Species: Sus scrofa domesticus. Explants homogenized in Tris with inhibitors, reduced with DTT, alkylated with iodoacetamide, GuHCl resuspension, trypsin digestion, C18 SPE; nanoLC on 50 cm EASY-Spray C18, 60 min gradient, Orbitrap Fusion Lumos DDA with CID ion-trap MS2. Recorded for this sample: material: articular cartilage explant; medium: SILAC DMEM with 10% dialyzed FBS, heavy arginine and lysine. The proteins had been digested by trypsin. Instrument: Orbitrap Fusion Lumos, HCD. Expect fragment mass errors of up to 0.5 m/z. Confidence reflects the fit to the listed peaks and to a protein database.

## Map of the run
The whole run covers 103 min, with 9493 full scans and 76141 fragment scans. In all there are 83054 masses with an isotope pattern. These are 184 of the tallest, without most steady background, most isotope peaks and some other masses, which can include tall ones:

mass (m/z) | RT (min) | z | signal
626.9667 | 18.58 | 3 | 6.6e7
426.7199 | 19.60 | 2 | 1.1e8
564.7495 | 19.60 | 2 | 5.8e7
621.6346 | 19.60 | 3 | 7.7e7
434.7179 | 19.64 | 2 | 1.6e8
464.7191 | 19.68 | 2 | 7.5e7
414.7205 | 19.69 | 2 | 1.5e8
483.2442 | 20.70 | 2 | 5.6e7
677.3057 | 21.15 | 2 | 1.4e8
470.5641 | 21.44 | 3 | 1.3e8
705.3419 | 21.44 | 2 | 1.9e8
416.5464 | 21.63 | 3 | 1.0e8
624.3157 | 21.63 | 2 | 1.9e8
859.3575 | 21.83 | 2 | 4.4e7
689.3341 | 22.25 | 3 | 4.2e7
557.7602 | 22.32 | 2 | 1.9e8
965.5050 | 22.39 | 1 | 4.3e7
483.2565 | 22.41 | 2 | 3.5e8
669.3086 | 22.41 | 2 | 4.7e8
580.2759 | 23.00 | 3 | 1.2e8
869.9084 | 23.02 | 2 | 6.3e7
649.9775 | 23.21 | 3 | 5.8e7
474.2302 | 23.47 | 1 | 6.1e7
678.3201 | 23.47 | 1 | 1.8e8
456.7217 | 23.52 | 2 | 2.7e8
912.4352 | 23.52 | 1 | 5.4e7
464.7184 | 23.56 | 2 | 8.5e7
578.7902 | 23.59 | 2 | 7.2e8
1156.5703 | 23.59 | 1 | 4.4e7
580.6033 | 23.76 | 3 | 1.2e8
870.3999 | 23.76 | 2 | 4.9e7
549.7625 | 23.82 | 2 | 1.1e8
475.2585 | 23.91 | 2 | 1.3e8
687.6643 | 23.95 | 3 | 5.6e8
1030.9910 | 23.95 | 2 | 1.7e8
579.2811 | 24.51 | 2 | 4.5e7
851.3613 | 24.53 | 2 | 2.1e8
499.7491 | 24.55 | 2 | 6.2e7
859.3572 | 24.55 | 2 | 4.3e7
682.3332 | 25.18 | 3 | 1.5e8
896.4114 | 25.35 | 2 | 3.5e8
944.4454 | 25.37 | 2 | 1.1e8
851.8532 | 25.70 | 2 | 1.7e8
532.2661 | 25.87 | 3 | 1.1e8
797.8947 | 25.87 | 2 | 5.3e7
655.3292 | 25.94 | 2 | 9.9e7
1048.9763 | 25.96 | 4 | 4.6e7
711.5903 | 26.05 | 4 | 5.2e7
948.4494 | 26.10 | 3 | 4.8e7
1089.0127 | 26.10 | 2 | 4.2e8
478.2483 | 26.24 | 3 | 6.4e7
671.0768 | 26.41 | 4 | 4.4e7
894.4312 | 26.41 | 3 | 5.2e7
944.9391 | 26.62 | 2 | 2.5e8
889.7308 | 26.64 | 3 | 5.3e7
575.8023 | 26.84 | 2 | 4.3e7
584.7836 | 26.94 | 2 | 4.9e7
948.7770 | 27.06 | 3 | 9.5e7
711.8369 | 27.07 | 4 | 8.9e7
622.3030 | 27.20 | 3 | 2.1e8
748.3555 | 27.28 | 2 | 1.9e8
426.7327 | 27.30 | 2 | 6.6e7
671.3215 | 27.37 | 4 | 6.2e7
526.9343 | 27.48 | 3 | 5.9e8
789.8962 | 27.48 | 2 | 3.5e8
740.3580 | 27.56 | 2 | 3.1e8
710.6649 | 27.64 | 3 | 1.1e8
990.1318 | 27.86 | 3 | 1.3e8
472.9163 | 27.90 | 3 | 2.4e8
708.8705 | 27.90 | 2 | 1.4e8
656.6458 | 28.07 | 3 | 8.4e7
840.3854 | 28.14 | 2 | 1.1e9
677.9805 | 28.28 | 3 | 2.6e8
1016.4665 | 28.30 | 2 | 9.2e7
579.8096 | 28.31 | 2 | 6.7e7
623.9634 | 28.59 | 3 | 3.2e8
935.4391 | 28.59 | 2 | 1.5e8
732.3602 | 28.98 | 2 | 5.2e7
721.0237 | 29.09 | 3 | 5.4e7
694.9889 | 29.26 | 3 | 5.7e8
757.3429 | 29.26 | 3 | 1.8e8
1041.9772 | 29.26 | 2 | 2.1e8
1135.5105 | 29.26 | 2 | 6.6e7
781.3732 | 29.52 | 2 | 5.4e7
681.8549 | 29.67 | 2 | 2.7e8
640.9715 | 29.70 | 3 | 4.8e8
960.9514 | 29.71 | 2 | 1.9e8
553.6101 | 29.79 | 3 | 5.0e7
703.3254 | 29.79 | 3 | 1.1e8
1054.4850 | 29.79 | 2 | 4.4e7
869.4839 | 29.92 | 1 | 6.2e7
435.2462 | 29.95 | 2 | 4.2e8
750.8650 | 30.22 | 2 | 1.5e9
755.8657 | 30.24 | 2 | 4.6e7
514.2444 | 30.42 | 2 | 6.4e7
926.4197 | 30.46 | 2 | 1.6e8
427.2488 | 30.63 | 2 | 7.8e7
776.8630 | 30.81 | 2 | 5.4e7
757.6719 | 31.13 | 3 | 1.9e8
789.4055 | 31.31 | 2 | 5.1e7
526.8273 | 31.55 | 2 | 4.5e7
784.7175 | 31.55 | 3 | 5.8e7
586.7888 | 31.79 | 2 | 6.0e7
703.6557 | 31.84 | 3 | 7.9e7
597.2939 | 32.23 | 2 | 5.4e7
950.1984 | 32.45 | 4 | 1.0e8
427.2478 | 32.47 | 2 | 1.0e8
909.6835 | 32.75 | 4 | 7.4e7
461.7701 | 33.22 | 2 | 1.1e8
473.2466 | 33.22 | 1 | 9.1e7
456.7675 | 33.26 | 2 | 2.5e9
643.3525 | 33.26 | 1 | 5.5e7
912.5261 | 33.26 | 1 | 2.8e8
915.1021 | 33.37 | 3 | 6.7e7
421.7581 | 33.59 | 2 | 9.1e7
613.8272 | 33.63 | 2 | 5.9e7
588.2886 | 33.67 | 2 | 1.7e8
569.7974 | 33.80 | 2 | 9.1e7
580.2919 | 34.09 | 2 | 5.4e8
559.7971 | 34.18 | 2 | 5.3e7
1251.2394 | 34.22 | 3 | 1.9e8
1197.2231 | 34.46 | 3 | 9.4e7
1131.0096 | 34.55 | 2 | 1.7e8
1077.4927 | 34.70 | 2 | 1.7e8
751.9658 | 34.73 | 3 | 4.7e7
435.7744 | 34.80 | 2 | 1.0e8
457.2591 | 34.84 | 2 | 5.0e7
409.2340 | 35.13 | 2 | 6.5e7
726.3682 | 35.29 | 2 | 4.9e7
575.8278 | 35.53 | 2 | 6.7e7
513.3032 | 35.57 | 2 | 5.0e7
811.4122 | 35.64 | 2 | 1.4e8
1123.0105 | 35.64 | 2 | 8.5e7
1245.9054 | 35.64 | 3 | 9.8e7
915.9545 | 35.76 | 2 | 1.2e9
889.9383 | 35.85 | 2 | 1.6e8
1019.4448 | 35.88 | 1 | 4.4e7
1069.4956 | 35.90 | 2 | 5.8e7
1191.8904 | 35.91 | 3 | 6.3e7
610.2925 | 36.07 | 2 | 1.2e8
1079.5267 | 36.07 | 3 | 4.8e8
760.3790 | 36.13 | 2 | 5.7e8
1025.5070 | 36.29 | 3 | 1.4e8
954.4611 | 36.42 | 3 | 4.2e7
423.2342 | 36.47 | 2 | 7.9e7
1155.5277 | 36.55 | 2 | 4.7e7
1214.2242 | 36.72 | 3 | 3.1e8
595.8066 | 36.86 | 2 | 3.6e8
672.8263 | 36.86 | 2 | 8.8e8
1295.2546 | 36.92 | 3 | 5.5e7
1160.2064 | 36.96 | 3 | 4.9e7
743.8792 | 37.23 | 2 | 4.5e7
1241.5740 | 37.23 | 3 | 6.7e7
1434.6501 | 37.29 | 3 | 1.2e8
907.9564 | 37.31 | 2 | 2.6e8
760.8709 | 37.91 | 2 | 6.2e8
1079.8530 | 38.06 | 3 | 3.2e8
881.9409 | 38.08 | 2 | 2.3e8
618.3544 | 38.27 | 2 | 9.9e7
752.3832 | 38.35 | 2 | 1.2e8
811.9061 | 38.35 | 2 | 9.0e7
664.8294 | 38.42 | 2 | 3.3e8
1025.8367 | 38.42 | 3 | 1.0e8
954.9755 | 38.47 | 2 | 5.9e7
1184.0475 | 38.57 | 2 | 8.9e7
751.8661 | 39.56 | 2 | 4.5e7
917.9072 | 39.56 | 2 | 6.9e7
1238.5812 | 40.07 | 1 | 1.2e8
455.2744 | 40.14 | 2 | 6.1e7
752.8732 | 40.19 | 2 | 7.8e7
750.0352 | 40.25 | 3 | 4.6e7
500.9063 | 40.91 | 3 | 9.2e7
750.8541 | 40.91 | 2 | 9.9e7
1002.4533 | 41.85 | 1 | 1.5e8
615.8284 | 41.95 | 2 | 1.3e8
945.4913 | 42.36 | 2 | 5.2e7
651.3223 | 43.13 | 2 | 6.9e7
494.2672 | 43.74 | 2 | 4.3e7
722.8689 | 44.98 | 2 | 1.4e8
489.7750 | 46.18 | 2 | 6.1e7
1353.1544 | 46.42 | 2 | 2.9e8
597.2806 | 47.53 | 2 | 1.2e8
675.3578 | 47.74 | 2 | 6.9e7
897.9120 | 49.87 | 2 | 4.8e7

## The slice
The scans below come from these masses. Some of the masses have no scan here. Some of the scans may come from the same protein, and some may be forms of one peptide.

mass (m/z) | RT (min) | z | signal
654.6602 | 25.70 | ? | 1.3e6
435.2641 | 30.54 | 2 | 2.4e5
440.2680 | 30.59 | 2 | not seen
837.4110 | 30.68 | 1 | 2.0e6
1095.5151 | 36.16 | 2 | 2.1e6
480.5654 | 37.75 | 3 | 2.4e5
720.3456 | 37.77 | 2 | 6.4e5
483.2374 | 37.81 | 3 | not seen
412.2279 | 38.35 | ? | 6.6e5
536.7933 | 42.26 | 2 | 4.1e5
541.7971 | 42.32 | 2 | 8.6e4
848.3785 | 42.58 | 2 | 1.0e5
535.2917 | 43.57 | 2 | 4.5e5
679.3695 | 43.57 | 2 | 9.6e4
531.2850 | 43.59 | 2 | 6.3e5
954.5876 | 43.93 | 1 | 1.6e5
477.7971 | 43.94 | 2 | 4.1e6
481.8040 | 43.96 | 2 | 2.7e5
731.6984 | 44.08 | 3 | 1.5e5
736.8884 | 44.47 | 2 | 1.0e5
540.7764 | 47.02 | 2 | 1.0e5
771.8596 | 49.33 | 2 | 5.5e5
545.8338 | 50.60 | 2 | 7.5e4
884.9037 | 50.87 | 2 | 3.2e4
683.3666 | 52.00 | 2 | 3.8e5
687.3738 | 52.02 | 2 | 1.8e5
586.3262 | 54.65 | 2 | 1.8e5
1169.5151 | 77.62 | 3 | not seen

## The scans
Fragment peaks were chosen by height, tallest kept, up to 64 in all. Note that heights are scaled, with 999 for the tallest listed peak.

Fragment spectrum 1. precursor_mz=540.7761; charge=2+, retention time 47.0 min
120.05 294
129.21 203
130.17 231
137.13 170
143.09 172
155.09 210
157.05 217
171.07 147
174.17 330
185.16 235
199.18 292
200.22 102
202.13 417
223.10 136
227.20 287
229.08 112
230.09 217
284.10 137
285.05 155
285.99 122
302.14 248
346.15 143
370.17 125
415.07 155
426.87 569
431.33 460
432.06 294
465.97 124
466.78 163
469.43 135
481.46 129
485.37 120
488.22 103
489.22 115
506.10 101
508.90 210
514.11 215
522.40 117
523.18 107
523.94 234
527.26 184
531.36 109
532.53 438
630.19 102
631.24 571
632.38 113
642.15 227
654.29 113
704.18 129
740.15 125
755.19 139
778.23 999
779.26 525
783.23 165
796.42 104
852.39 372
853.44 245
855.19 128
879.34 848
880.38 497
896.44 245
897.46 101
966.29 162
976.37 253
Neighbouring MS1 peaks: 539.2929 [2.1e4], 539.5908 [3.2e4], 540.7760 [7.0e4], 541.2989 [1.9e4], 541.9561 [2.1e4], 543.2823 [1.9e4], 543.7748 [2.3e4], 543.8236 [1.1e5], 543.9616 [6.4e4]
Peptide: NSTFSELFK[Label:13C(6)15N(2)]
Certainty: almost certain
From: Transketolase (TKT, A0A8D2BKD7)
Labelled peaks:
155.09  y1
302.14  y2
415.07  y3
631.24  y5
778.23  y6
879.34  y7
966.29  y8
202.13  b2
284.10  y2-H2O
431.33  y7-H2O 2+
432.06  b4-H2O
174.17  a2
285.05  b3-H2O or y2-NH3
532.53  parent-NH3 2+
120.05  imm(F)
632.38  y5 isotope
880.38  y7 isotope

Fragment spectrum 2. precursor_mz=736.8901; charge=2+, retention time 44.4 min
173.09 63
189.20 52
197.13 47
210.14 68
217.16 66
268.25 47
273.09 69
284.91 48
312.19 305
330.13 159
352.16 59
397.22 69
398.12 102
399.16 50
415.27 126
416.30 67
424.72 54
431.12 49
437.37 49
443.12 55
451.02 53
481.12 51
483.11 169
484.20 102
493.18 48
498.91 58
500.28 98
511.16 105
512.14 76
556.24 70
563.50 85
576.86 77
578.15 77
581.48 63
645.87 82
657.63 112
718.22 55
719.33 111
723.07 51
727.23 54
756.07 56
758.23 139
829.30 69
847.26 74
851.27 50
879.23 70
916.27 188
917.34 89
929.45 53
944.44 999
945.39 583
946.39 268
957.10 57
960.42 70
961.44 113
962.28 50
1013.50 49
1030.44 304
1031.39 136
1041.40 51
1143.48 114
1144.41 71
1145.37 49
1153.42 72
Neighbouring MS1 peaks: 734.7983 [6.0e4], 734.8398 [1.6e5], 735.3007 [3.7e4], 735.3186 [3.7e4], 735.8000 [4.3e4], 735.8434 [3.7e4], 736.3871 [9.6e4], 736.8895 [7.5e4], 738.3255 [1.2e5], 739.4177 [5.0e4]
Peptide: DTLLNSATTSLNSK[Label:13C(6)15N(2)]
Certainty: almost certain
From: T-complex protein 1 subunit delta (CCT4, A0A8D0KG77)
Labelled peaks:
556.24  y5
758.23  y7
829.30  y8
916.27  y9
1030.44  y10
1143.48  y11
217.16  b2
330.13  b3
443.12  b4
1013.50  y10-NH3
563.50  y11-H2O 2+
312.19  b3-H2O
415.27  y8 2+ or a4
1031.39  y10 isotope
1144.41  y11 isotope

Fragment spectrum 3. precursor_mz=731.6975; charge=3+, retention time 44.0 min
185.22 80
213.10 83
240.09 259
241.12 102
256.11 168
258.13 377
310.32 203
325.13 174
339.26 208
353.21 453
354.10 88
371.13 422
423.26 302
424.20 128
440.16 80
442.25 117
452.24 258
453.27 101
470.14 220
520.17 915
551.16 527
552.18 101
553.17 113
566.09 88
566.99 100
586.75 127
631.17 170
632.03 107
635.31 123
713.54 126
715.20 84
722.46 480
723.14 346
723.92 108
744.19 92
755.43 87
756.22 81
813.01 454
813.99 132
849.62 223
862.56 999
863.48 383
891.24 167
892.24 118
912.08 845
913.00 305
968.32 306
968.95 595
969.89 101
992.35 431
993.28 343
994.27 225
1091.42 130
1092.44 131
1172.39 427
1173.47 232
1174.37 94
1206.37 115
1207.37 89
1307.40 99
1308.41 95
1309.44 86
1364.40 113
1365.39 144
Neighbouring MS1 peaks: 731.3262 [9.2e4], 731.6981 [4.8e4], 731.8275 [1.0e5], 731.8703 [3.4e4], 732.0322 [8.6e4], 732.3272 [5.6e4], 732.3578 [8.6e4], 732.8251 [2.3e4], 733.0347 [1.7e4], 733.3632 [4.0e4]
Peptide: EQIVVDLSHPGVSEDDQVAR
Certainty: highly likely
From: UDP-glucose 6-dehydrogenase (UGDH, I3LIM2)
Labelled peaks:
1172.39  y11
586.75  y11 2+
755.43  y14 2+
813.01  y15 2+
862.56  y16 2+
912.08  y17 2+
968.95  y18 2+
258.13  b2
371.13  b3
470.14  b4
240.09  b2-H2O
452.24  b4-H2O
453.27  b4-H2O isotope
1173.47  y11 isotope

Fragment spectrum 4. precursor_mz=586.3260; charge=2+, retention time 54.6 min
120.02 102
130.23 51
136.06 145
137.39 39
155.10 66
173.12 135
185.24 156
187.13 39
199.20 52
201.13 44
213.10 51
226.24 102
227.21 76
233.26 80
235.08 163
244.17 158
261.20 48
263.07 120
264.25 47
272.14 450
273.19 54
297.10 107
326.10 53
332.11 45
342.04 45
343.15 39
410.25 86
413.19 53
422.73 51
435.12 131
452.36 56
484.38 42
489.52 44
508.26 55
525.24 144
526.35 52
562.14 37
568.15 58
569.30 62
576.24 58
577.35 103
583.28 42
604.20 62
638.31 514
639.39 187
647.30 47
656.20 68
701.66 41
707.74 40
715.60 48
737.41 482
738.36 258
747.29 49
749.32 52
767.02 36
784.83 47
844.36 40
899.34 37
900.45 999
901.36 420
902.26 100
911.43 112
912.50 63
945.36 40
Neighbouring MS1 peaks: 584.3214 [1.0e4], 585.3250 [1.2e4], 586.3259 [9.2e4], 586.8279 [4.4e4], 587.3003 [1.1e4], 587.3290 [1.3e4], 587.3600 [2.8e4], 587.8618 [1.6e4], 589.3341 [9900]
Peptide: DGVYVLDLAAK[Label:13C(6)15N(2)]
Certainty: almost certain
From: ATP-citrate synthase (ACLY, A0A0B8RW53)
Labelled peaks:
155.10  y1
226.24  y2
297.10  y3
410.25  y4
525.24  y5
263.07  y5 2+
638.31  y6
737.41  y7
900.45  y8
173.12  b2
272.14  b3
435.12  b4
647.30  b6
508.26  y5-NH3
244.17  a3
577.35  parent-H2O 2+
136.06  imm(Y)
526.35  y5 isotope
639.39  y6 isotope
738.36  y7 isotope
901.36  y8 isotope

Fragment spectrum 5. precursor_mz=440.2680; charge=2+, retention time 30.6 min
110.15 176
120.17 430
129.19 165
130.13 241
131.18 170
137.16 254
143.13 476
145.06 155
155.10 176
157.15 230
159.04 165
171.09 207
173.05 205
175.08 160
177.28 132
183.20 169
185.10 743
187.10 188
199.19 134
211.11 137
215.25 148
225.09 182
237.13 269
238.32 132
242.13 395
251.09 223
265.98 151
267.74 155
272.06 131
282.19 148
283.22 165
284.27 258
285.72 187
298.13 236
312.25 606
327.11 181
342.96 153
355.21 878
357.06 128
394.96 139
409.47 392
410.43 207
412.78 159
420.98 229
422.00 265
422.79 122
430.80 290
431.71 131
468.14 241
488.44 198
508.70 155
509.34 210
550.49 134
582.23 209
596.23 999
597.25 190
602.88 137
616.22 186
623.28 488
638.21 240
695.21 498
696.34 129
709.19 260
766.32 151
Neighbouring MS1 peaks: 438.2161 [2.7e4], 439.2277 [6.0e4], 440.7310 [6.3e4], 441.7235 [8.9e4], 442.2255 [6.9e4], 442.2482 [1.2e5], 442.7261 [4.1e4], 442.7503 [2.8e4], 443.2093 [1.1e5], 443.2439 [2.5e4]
Peptide: LAVSQVPR[Label:13C(6)15N(4)]
Certainty: almost certain
From: Transketolase (TKT, A0A8D2BKD7)
Labelled peaks:
282.19  y2
509.34  y4
596.23  y5
695.21  y6
766.32  y7
284.27  b3
157.15  a2
185.10  y1 or b2
597.25  y5 isotope
696.34  y6 isotope

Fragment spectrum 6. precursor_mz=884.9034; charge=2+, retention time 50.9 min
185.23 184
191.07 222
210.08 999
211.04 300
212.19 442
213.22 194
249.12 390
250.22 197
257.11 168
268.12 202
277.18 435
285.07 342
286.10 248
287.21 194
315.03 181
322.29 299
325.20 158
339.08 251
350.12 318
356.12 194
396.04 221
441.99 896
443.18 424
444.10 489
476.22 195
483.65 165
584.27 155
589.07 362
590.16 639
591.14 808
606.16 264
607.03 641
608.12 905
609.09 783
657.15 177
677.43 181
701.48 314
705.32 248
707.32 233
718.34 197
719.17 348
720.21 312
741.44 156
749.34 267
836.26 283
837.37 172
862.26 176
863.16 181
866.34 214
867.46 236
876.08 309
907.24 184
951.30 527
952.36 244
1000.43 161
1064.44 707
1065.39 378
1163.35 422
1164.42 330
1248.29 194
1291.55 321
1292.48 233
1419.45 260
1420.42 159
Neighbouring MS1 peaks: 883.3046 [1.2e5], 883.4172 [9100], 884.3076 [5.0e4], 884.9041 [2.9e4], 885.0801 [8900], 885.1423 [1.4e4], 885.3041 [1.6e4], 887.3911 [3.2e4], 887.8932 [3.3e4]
Peptide: YWQQVIDMNDYQR[Label:13C(6)15N(4)]
Certainty: almost certain
From: UDP-glucose 6-dehydrogenase (UGDH, I3LIM2)
Labelled peaks:
185.23  y1
476.22  y3
591.14  y4
836.26  y6
951.30  y7
1064.44  y8
1163.35  y9
1291.55  y10
350.12  b2
606.16  b4
705.32  y5 or b5
876.08  parent-H2O 2+
837.37  y6 isotope
952.36  y7 isotope
1065.39  y8 isotope
1164.42  y9 isotope
1292.48  y10 isotope

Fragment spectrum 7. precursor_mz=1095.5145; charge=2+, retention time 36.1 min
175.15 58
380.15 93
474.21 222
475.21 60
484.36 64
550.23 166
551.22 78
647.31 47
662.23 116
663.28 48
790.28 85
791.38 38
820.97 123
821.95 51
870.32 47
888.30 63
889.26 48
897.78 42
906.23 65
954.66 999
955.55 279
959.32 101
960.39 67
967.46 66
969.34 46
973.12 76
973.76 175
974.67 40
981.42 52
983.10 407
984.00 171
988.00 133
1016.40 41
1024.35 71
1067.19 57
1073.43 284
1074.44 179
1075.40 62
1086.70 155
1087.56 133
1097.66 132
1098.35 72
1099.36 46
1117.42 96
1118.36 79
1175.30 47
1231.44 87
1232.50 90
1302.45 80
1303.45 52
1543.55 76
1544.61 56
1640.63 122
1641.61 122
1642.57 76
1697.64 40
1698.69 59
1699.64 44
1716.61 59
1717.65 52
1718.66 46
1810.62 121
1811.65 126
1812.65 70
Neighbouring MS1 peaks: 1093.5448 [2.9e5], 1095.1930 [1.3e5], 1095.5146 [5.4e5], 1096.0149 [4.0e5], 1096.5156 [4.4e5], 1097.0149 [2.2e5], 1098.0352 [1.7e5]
Peptide: GPAGPP[Oxidation]GPP[Oxidation]GAAGTP[Oxidation]GLQGMP[Oxidation]GER
Certainty: more likely than not
From: Collagen type III alpha 1 chain (COL3A1, A0A8D2BLC3), if the peptide is right
Labelled peaks:
175.15  y1
474.21  y4
662.23  y6
790.28  y7
960.39  y9
1073.43  y10
1231.44  y12
1302.45  y13
1543.55  y16
1640.63  y17
820.97  y17 2+
1697.64  y18
1810.62  y19
954.66  y20 2+
983.10  y21 2+
380.15  b5
550.23  b7
647.31  b8
888.30  b11
959.32  b12
1016.40  b13
1117.42  b14
1716.61  b20
870.32  b11-H2O
1698.69  b20-H2O
1086.70  parent-H2O 2+
551.22  b7 isotope
663.28  y6 isotope
791.38  y7 isotope
1074.44  y10 isotope
1118.36  b14 isotope
1303.45  y13 isotope
1544.61  y16 isotope
1641.61  y17 isotope
1717.65  b20 isotope
1811.65  y19 isotope

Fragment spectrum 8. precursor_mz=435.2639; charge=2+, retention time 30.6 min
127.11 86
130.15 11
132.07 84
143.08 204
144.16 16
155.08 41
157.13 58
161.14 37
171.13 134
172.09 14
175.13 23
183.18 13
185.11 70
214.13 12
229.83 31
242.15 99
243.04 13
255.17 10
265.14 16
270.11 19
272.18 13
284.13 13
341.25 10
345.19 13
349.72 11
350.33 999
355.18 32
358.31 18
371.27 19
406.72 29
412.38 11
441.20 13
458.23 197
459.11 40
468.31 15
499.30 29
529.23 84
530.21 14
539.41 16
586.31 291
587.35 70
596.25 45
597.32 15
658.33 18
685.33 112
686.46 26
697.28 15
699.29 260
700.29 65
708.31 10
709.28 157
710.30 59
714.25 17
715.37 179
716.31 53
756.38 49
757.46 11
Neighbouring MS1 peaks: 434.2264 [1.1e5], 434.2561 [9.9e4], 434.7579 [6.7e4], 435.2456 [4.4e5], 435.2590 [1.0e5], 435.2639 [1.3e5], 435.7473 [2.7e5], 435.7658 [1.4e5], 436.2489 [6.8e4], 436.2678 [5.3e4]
Relative to scan 5, the neutral mass is about 10.01 Da lighter. Moved by the same mass: that scan's y5 to 586.31, y6 to 685.33, y7 to 756.38.
Peptide: LAVSQVPR
Certainty: highly likely
Other candidates: LAVQSVPR - less likely
The peaks leave doubt about the order of one residue pair.
From: Transketolase (TKT, A0A8D2BKD7)
Labelled peaks under the best match:
175.13  y1
586.31  y5
685.33  y6
756.38  y7
185.11  b2
587.35  y5 isotope
686.46  y6 isotope
757.46  y7 isotope

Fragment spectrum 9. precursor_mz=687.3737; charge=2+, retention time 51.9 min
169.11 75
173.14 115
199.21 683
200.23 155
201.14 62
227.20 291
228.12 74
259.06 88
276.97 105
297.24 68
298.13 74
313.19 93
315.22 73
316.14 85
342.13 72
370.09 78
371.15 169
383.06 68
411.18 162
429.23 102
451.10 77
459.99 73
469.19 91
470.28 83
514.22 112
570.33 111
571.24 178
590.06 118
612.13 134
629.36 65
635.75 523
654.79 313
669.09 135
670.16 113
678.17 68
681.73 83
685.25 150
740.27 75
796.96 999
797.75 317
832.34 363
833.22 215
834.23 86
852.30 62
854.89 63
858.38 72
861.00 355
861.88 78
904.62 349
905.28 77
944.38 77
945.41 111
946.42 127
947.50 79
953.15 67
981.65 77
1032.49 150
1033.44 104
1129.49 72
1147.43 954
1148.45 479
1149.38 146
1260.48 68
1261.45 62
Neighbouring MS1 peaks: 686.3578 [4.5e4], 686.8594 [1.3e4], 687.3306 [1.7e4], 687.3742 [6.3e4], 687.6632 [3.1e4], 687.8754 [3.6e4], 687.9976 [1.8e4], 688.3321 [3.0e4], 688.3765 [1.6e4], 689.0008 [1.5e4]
Peptide: IIDSLFNTVTDK[Label:13C(6)15N(2)]
Certainty: almost certain
From: UDP-glucose 6-dehydrogenase (UGDH, I3LIM2)
Labelled peaks:
371.15  y3
571.24  y5
685.25  y6
832.34  y7
945.41  y8
1032.49  y9
1147.43  y10
1260.48  y11
227.20  b2
342.13  b3
429.23  b4
1129.49  y10-H2O
411.18  b4-H2O
199.21  a2
514.22  a5
833.22  y7 isotope
1033.44  y9 isotope
1148.45  y10 isotope
1261.45  y11 isotope

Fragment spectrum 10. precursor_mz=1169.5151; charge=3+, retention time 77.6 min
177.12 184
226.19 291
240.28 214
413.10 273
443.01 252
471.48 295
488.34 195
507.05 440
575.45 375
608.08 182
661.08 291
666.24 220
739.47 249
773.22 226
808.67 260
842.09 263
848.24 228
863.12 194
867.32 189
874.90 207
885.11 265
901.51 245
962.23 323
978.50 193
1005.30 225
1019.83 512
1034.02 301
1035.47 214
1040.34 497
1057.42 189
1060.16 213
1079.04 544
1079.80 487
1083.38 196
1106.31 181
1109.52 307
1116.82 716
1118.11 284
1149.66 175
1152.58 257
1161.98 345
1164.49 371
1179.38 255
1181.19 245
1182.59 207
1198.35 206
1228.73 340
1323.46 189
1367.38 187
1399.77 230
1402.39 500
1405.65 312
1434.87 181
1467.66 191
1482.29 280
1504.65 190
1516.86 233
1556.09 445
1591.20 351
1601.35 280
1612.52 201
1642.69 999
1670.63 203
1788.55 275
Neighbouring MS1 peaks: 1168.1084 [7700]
Peptide: unassigned

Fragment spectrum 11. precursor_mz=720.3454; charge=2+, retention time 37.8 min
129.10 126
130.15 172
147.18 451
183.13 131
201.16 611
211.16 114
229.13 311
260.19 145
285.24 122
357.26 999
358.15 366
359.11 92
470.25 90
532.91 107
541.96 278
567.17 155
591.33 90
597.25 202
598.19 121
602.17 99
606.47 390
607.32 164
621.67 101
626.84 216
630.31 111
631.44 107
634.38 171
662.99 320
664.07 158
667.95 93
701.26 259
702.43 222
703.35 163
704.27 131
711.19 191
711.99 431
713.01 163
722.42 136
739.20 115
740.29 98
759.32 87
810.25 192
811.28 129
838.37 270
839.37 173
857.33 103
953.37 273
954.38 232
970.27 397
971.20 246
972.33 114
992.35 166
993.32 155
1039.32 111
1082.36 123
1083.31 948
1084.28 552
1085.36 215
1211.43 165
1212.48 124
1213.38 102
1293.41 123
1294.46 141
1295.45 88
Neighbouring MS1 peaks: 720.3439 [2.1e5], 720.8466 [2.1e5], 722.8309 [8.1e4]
Peptide: DLEEDHAC[Carbamidomethyl]IPIK
Certainty: almost certain
From: Elongation factor 2 (A0A8D1M3L4)
Labelled peaks:
147.18  y1
260.19  y2
357.26  y3
470.25  y4
630.31  y5
701.26  y6
838.37  y7
953.37  y8
1082.36  y9
1211.43  y10
606.47  y10 2+
662.99  y11 2+
229.13  b2
602.17  b5
739.20  b6
810.25  b7
970.27  b8
1083.31  b9
1293.41  b11
129.10  y1-H2O
211.16  b2-H2O
201.16  a2
811.28  b7 isotope
839.37  y7 isotope
971.20  b8 isotope
1084.28  b9 isotope
1212.48  y10 isotope

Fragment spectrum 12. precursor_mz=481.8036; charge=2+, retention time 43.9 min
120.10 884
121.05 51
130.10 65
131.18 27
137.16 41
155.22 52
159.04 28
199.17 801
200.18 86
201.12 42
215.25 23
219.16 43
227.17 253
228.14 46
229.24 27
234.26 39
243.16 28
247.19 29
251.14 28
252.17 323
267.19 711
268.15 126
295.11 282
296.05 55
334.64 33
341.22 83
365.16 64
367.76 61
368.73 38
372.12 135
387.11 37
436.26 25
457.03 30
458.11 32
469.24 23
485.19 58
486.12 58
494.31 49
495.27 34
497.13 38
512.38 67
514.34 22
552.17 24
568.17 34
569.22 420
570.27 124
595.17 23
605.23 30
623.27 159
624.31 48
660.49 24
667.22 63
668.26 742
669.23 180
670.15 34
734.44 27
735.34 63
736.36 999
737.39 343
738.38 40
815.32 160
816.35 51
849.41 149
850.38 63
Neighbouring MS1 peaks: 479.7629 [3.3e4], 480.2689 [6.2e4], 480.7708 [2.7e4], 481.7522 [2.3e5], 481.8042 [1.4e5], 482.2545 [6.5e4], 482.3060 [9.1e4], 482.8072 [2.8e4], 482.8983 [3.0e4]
Peptide: IIIEELPK[Label:13C(6)15N(2)]
Certainty: almost certain
From: CTHRC1 C-terminal domain-containing protein (A0A8D0TSY6)
Labelled peaks:
252.17  y2
365.16  y3
494.31  y4
623.27  y5
736.36  y6
849.41  y7
227.17  b2
469.24  b4
605.23  y5-H2O
199.17  a2
624.31  y5 isotope
737.39  y6 isotope
850.38  y7 isotope

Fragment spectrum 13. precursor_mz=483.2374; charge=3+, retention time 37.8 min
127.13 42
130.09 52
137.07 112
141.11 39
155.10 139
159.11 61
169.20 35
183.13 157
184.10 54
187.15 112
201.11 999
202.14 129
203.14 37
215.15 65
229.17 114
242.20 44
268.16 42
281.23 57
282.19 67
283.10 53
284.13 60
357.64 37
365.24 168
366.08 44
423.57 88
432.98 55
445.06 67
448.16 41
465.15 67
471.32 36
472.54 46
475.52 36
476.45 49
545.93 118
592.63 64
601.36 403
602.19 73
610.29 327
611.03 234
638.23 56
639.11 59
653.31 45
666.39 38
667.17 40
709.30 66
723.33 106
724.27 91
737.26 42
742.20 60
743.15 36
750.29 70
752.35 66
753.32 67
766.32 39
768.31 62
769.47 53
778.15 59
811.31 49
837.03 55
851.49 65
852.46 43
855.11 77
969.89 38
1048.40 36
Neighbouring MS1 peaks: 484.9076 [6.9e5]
Relative to scan 11, this peptide measures about 8.01 Da heavier. The peaks in common include scan 11's b2. Shifted by that mass, divided by the ion's charge: scan 11's y1 to 155.10, y2 to 268.16, y3 to 365.24, y6 to 709.30, y10 2+ to 610.29.
Peptide: DLEEDHAC[Carbamidomethyl]IPIK[Label:13C(6)15N(2)]
Certainty: almost certain
From: Elongation factor 2 (A0A8D1M3L4)
Labelled peaks:
155.10  y1
268.16  y2
365.24  y3
183.13  y3 2+
709.30  y6
423.57  y7 2+
545.93  y9 2+
610.29  y10 2+
229.17  b2
137.07  y1-H2O
601.36  y10-H2O 2+
201.11  a2
366.08  y3 isotope

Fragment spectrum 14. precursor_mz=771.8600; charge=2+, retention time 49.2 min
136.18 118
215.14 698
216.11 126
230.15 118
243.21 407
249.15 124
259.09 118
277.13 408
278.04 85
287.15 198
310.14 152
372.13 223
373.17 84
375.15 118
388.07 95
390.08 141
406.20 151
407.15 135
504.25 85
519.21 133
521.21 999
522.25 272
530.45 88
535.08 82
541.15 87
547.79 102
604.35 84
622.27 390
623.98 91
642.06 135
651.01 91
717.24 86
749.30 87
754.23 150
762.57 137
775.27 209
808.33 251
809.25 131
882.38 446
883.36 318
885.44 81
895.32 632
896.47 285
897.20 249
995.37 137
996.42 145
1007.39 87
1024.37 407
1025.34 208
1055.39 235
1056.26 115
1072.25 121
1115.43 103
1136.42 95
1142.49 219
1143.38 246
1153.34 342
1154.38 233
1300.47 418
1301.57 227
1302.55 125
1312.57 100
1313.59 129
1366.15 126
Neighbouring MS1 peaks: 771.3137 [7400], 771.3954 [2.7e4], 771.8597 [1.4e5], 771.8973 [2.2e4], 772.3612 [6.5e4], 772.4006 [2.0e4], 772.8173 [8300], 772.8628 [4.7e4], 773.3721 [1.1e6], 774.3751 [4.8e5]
Peptide: EIFEESWTPNYK
Certainty: almost certain
From: CTHRC1 C-terminal domain-containing protein (A0A8D0TSY6)
Labelled peaks:
310.14  y2
521.21  y4
622.27  y5
808.33  y6
895.32  y7
1024.37  y8
1153.34  y9
1300.47  y10
651.01  y10 2+
243.21  b2
390.08  b3
519.21  b4
406.20  y3-H2O
1007.39  y8-NH3
1136.42  y9-NH3
372.13  b3-H2O
717.24  b6-H2O
215.14  a2
522.25  y4 isotope
809.25  y6 isotope
896.47  y7 isotope
1025.34  y8 isotope
1154.38  y9 isotope
1301.57  y10 isotope

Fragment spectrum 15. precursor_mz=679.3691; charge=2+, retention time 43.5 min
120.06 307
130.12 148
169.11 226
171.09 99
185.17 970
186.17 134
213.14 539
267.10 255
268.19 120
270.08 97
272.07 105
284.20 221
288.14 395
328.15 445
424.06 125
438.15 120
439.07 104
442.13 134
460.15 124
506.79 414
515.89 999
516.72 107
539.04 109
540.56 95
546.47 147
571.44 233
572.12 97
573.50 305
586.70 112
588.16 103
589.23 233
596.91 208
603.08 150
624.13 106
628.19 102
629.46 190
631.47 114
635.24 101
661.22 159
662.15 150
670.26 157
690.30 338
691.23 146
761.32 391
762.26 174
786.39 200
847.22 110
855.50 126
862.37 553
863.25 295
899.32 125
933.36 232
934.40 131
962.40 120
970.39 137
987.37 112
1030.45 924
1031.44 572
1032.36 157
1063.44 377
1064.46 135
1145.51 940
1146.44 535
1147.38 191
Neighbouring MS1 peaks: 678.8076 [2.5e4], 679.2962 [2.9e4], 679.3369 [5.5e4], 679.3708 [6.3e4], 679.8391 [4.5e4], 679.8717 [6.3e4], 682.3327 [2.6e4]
Peptide: VIDPATATSVDLR
Certainty: almost certain
From: T-complex protein 1 subunit delta (CCT4, A0A8D0KG77)
Labelled peaks:
288.14  y2
589.23  y5
690.30  y6
761.32  y7
862.37  y8
933.36  y9
1030.45  y10
515.89  y10 2+
1145.51  y11
573.50  y11 2+
213.14  b2
328.15  b3
270.08  y2-H2O
185.17  a2
670.26  parent-H2O 2+
691.23  y6 isotope
762.26  y7 isotope
863.25  y8 isotope
934.40  y9 isotope
1031.44  y10 isotope
1146.44  y11 isotope

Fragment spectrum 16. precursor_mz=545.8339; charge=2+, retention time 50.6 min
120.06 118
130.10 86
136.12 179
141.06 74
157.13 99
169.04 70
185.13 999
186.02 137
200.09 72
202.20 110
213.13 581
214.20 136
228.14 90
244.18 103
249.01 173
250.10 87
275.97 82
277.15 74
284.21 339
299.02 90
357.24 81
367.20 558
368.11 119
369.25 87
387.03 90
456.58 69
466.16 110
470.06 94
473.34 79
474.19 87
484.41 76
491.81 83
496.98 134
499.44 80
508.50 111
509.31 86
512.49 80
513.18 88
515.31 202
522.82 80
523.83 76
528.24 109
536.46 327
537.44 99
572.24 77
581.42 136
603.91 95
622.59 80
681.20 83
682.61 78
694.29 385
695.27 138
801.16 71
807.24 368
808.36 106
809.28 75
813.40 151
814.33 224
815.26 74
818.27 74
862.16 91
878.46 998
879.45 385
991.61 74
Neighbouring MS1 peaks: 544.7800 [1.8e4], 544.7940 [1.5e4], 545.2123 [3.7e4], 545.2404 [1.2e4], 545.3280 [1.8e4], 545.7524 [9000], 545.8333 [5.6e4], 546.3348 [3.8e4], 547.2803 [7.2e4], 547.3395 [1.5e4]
Peptide: VLALLDVPDK[Label:13C(6)15N(2)]
Certainty: almost certain
From: Golgi-resident adenosine 3',5'-bisphosphate 3'-phosphatase (BPNT2, F1RT67)
Labelled peaks:
367.20  y3
466.16  y4
581.42  y5
694.29  y6
807.24  y7
878.46  y8
991.61  y9
213.13  b2
284.21  b3
185.13  a2
536.46  parent-H2O 2+
368.11  y3 isotope
695.27  y6 isotope
808.36  y7 isotope
879.45  y8 isotope

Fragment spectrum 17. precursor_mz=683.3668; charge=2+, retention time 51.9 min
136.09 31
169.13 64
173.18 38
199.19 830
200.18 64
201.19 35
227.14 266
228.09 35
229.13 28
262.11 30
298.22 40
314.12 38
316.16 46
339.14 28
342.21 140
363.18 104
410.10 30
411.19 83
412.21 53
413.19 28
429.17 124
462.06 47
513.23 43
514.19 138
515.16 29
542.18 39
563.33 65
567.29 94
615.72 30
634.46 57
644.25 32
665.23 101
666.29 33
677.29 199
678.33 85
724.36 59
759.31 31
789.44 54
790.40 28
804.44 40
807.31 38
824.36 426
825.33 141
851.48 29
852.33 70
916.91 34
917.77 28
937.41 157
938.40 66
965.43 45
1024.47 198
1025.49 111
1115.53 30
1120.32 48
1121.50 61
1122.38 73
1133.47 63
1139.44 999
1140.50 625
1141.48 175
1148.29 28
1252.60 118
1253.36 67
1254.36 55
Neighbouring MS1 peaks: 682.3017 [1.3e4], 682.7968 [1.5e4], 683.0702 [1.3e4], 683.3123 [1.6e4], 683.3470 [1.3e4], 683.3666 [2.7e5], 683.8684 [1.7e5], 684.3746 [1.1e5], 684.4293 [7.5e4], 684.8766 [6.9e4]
Relative to scan 9, this peptide measures about 8.01 Da lighter. The peaks in common include that scan's b2, b3 and b4. Shifted by that mass: that scan's y3 to 363.18, y5 to 563.33, y6 to 677.29, y7 to 824.36, y8 to 937.41.
Peptide: IIDSLFNTVTDK
Certainty: almost certain
From: UDP-glucose 6-dehydrogenase (UGDH, I3LIM2)
Labelled peaks:
262.11  y2
363.18  y3
462.06  y4
563.33  y5
677.29  y6
339.14  y6 2+
824.36  y7
937.41  y8
1024.47  y9
1139.44  y10
1252.60  y11
227.14  b2
342.21  b3
429.17  b4
542.18  b5
807.31  y7-NH3
1121.50  y10-H2O
411.19  b4-H2O
199.19  a2
314.12  a3
514.19  a5
678.33  y6 isotope
825.33  y7 isotope
938.40  y8 isotope
1025.49  y9 isotope
1140.50  y10 isotope

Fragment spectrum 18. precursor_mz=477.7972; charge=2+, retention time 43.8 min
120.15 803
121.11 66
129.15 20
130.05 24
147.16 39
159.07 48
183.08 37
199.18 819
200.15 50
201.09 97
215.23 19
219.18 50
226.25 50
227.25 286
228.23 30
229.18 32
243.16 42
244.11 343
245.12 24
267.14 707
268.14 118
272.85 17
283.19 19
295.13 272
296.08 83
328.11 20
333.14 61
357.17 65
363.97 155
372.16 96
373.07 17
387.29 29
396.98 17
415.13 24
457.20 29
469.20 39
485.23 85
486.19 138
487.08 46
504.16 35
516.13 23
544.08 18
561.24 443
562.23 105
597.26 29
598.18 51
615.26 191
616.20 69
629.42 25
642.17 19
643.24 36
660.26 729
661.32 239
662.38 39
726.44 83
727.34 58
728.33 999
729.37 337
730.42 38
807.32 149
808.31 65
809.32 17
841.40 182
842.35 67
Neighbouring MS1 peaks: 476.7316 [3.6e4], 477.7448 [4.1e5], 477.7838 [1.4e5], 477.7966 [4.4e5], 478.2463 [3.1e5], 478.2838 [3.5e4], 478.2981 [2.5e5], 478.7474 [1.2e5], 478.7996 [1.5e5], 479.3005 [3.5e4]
Relative to scan 12, the neutral mass is about 8.01 Da lighter. The peaks in common include scan 12's b2. Moved by the same mass: that scan's y2 to 244.11, y3 to 357.17, y4 to 486.19, y5 to 615.26, y6 to 728.33.
Peptide: IIIEELPK
Certainty: almost certain
From: CTHRC1 C-terminal domain-containing protein (A0A8D0TSY6)
Labelled peaks:
147.16  y1
244.11  y2
357.17  y3
486.19  y4
615.26  y5
728.33  y6
841.40  y7
227.25  b2
130.05  y1-NH3
597.26  y5-H2O
199.18  a2
487.08  y4 isotope
616.20  y5 isotope
729.37  y6 isotope
842.35  y7 isotope

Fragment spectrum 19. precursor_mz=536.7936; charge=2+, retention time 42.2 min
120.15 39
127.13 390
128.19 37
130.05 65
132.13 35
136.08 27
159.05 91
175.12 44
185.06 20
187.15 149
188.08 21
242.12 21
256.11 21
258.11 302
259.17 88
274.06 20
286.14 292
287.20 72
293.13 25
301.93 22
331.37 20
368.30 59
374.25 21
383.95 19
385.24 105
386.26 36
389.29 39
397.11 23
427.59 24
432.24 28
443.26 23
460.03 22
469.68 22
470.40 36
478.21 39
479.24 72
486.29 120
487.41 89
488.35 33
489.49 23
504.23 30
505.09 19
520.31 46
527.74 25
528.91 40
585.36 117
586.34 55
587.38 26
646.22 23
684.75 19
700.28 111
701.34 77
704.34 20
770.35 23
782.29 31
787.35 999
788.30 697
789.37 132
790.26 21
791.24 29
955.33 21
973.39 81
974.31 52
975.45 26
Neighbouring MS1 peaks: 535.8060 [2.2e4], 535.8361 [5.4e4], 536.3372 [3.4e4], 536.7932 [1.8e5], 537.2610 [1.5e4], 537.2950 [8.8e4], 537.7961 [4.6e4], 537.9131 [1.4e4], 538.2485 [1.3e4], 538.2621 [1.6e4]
Peptide: VWSDVTPLR
Certainty: almost certain
From: 72 kDa type IV collagenase (A0A480M2Y7)
Labelled peaks:
175.12  y1
385.24  y3
486.29  y4
585.36  y5
293.13  y5 2+
700.28  y6
787.35  y7
973.39  y8
286.14  b2
368.30  y3-NH3
770.35  y7-NH3
258.11  a2
527.74  parent-H2O 2+
159.05  imm(W)
386.26  y3 isotope
586.34  y5 isotope
974.31  y8 isotope

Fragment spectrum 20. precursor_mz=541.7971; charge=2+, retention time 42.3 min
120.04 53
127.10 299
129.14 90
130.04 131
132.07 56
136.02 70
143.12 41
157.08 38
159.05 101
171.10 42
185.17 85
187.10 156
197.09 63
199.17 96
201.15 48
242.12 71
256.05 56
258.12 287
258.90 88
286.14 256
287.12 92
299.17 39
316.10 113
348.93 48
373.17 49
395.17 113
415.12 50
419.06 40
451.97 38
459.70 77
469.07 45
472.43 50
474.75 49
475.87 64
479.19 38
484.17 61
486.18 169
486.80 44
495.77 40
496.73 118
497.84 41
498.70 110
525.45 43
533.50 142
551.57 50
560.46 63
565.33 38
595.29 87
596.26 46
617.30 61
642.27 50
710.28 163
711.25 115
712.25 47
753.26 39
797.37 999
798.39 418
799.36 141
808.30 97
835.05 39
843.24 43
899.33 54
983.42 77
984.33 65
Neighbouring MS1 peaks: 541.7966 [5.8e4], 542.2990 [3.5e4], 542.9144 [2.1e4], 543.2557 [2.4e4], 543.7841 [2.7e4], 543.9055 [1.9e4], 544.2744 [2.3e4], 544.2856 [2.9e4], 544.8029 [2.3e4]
Against scan 19, the neutral mass is about 10.01 Da heavier. Shared peaks include scan 19's b2. Shifted by that mass: scan 19's y1 to 185.17, y3 to 395.17, y5 to 595.29, y6 to 710.28, y7 to 797.37.
Peptide: VWSDVTPLR[Label:13C(6)15N(4)]
Certainty: almost certain
From: 72 kDa type IV collagenase (A0A480M2Y7)
Labelled peaks:
185.17  y1
395.17  y3
595.29  y5
710.28  y6
797.37  y7
983.42  y8
286.14  b2
373.17  b3
479.19  y4-NH3
258.12  a2
159.05  imm(W)
596.26  y5 isotope
798.39  y7 isotope

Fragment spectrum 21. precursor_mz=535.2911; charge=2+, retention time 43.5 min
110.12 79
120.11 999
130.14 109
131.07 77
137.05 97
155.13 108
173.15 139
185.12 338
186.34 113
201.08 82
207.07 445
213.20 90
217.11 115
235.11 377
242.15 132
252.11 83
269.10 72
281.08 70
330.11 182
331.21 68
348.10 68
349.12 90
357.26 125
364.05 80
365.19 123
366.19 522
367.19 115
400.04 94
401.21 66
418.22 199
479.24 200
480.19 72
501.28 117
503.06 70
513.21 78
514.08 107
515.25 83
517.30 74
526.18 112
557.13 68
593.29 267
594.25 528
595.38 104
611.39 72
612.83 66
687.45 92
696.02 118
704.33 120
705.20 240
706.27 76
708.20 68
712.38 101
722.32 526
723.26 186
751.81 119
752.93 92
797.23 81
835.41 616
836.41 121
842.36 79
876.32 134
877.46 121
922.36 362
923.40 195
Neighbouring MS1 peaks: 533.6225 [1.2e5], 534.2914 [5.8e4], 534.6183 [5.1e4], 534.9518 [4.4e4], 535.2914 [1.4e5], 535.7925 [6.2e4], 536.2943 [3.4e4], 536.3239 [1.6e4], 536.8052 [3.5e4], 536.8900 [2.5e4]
Peptide: FSLQDLPNK[Label:13C(6)15N(2)]
Certainty: almost certain
From: UDP-glucose 6-dehydrogenase (UGDH, I3LIM2)
Labelled peaks:
155.13  y1
269.10  y2
366.19  y3
479.24  y4
594.25  y5
722.32  y6
835.41  y7
418.22  y7 2+
922.36  y8
235.11  b2
348.10  b3
704.33  b6
137.05  y1-H2O
252.11  y2-NH3
349.12  y3-NH3
217.11  b2-H2O
330.11  b3-H2O
207.07  a2
526.18  parent-H2O 2+
367.19  y3 isotope
480.19  y4 isotope
595.38  y5 isotope
723.26  y6 isotope
836.41  y7 isotope
923.40  y8 isotope

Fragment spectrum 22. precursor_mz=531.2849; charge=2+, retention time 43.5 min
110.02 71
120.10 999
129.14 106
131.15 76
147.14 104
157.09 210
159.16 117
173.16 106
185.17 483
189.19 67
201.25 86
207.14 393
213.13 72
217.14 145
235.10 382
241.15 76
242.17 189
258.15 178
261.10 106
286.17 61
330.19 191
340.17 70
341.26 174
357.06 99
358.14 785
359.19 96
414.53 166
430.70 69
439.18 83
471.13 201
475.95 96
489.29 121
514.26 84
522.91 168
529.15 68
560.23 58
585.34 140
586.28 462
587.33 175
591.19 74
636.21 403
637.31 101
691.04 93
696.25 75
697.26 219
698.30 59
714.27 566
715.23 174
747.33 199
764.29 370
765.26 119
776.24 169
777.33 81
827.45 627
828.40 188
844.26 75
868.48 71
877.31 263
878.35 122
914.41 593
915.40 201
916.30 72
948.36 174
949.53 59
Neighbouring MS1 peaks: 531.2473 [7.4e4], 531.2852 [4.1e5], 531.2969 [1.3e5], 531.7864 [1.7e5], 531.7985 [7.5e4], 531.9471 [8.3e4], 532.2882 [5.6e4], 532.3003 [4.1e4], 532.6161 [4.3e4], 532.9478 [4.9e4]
Against scan 21, this peptide measures about 8.01 Da lighter. Shared peaks include that scan's b2. Moved by the same mass: scan 21's y1 to 147.14, y2 to 261.10, y3 to 358.14, y4 to 471.13, y5 to 586.28.
Peptide: FSLQDLPNK
Certainty: almost certain
From: UDP-glucose 6-dehydrogenase (UGDH, I3LIM2)
Labelled peaks:
147.14  y1
261.10  y2
358.14  y3
471.13  y4
586.28  y5
714.27  y6
827.45  y7
914.41  y8
235.10  b2
591.19  b5
129.14  y1-H2O
340.17  y3-H2O
696.25  y6-H2O
697.26  y6-NH3
217.14  b2-H2O
330.19  b3-H2O
207.14  a2
359.19  y3 isotope
587.33  y5 isotope
698.30  y6-NH3 isotope
715.23  y6 isotope
828.40  y7 isotope

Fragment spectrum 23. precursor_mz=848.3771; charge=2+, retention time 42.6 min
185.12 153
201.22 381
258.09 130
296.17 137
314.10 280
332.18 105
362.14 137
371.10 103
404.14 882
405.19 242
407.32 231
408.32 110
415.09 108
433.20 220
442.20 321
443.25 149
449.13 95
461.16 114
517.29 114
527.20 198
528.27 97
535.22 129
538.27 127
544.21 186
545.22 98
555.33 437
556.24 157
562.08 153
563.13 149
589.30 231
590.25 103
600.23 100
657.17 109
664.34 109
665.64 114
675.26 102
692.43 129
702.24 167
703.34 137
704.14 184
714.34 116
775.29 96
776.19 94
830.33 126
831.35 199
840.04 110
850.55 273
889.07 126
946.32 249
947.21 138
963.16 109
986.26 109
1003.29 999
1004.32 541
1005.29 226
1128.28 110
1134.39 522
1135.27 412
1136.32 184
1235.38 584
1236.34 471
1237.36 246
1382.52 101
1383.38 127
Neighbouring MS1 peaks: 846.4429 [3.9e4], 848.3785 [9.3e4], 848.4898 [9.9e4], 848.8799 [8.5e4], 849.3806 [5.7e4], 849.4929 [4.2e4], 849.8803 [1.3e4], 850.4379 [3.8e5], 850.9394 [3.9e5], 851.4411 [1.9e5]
Peptide: EALFTMGGNADGQPC[Carbamidomethyl]K
Certainty: almost certain
From: 72 kDa type IV collagenase (A0A480M2Y7)
Labelled peaks:
404.14  y3
589.30  y5
704.14  y6
775.29  y7
889.07  y8
946.32  y9
1003.29  y10
1134.39  y11
1235.38  y12
1382.52  y13
201.22  b2
314.10  b3
461.16  b4
562.08  b5
986.26  y10-NH3
296.17  b3-H2O
544.21  b5-H2O
675.26  b6-H2O
433.20  a4
405.19  y3 isotope
590.25  y5 isotope
947.21  y9 isotope
1004.32  y10 isotope
1135.27  y11 isotope
1236.34  y12 isotope

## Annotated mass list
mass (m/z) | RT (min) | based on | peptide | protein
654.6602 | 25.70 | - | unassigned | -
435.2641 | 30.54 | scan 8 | LAVSQVPR | TKT
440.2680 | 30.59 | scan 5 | LAVSQVPR[Label:13C(6)15N(4)] | TKT
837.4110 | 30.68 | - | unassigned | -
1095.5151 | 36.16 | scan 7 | GPAGPP[Oxidation]GPP[Oxidation]GAAGTP[Oxidation]GLQGMP[Oxidation]GER (uncertain) | COL3A1, if the peptide is right
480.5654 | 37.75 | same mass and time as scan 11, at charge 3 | DLEEDHAC[Carbamidomethyl]IPIK | Elongation factor 2 (A0A8D1M3L4)
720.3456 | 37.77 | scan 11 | DLEEDHAC[Carbamidomethyl]IPIK | Elongation factor 2 (A0A8D1M3L4)
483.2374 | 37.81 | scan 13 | DLEEDHAC[Carbamidomethyl]IPIK[Label:13C(6)15N(2)] | Elongation factor 2 (A0A8D1M3L4)
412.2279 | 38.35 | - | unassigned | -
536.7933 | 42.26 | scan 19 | VWSDVTPLR | 72 kDa type IV collagenase (A0A480M2Y7)
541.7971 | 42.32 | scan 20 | VWSDVTPLR[Label:13C(6)15N(4)] | 72 kDa type IV collagenase (A0A480M2Y7)
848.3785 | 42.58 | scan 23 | EALFTMGGNADGQPC[Carbamidomethyl]K | 72 kDa type IV collagenase (A0A480M2Y7)
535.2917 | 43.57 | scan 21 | FSLQDLPNK[Label:13C(6)15N(2)] | UGDH
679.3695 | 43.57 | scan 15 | VIDPATATSVDLR | CCT4
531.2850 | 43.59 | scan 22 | FSLQDLPNK | UGDH
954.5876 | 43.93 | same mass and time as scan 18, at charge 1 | IIIEELPK | CTHRC1 C-terminal domain-containing protein (A0A8D0TSY6)
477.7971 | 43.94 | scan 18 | IIIEELPK | CTHRC1 C-terminal domain-containing protein (A0A8D0TSY6)
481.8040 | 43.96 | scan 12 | IIIEELPK[Label:13C(6)15N(2)] | CTHRC1 C-terminal domain-containing protein (A0A8D0TSY6)
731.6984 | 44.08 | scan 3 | EQIVVDLSHPGVSEDDQVAR | UGDH
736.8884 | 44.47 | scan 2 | DTLLNSATTSLNSK[Label:13C(6)15N(2)] | CCT4
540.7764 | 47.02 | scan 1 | NSTFSELFK[Label:13C(6)15N(2)] | TKT
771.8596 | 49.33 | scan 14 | EIFEESWTPNYK | CTHRC1 C-terminal domain-containing protein (A0A8D0TSY6)
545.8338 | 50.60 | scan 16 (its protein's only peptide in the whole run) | VLALLDVPDK[Label:13C(6)15N(2)] | BPNT2 (rests on one peptide)
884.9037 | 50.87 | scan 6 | YWQQVIDMNDYQR[Label:13C(6)15N(4)] | UGDH
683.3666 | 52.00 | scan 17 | IIDSLFNTVTDK | UGDH
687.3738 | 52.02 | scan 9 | IIDSLFNTVTDK[Label:13C(6)15N(2)] | UGDH
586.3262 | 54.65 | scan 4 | DGVYVLDLAAK[Label:13C(6)15N(2)] | ACLY
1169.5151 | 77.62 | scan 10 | unassigned | -

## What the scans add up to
- Scans 1, 5 and 8: 2 peptides of Transketolase (TKT, A0A8D2BKD7). These scans cover residues 456-464 and 699-706 of its 735 residues.
- Scans 2 and 15: 2 peptides of T-complex protein 1 subunit delta (CCT4, A0A8D0KG77). These scans cover residues 161-174 and 194-206 of its 541 residues.
- Scans 3, 6, 9, 17, 21 and 22: 4 peptides of UDP-glucose 6-dehydrogenase (UGDH, I3LIM2). These scans cover residues 299-311, 318-329, 374-393 and 482-490 of its 494 residues.
- Scans 12, 14 and 18: 2 peptides of CTHRC1 C-terminal domain-containing protein (A0A8D0TSY6). These scans cover residues 162-173 and 302-309 of its 309 residues.
- Scans 19, 20 and 23: 2 peptides of 72 kDa type IV collagenase (A0A480M2Y7). These scans cover residues 270-278 and 397-412 of its 780 residues.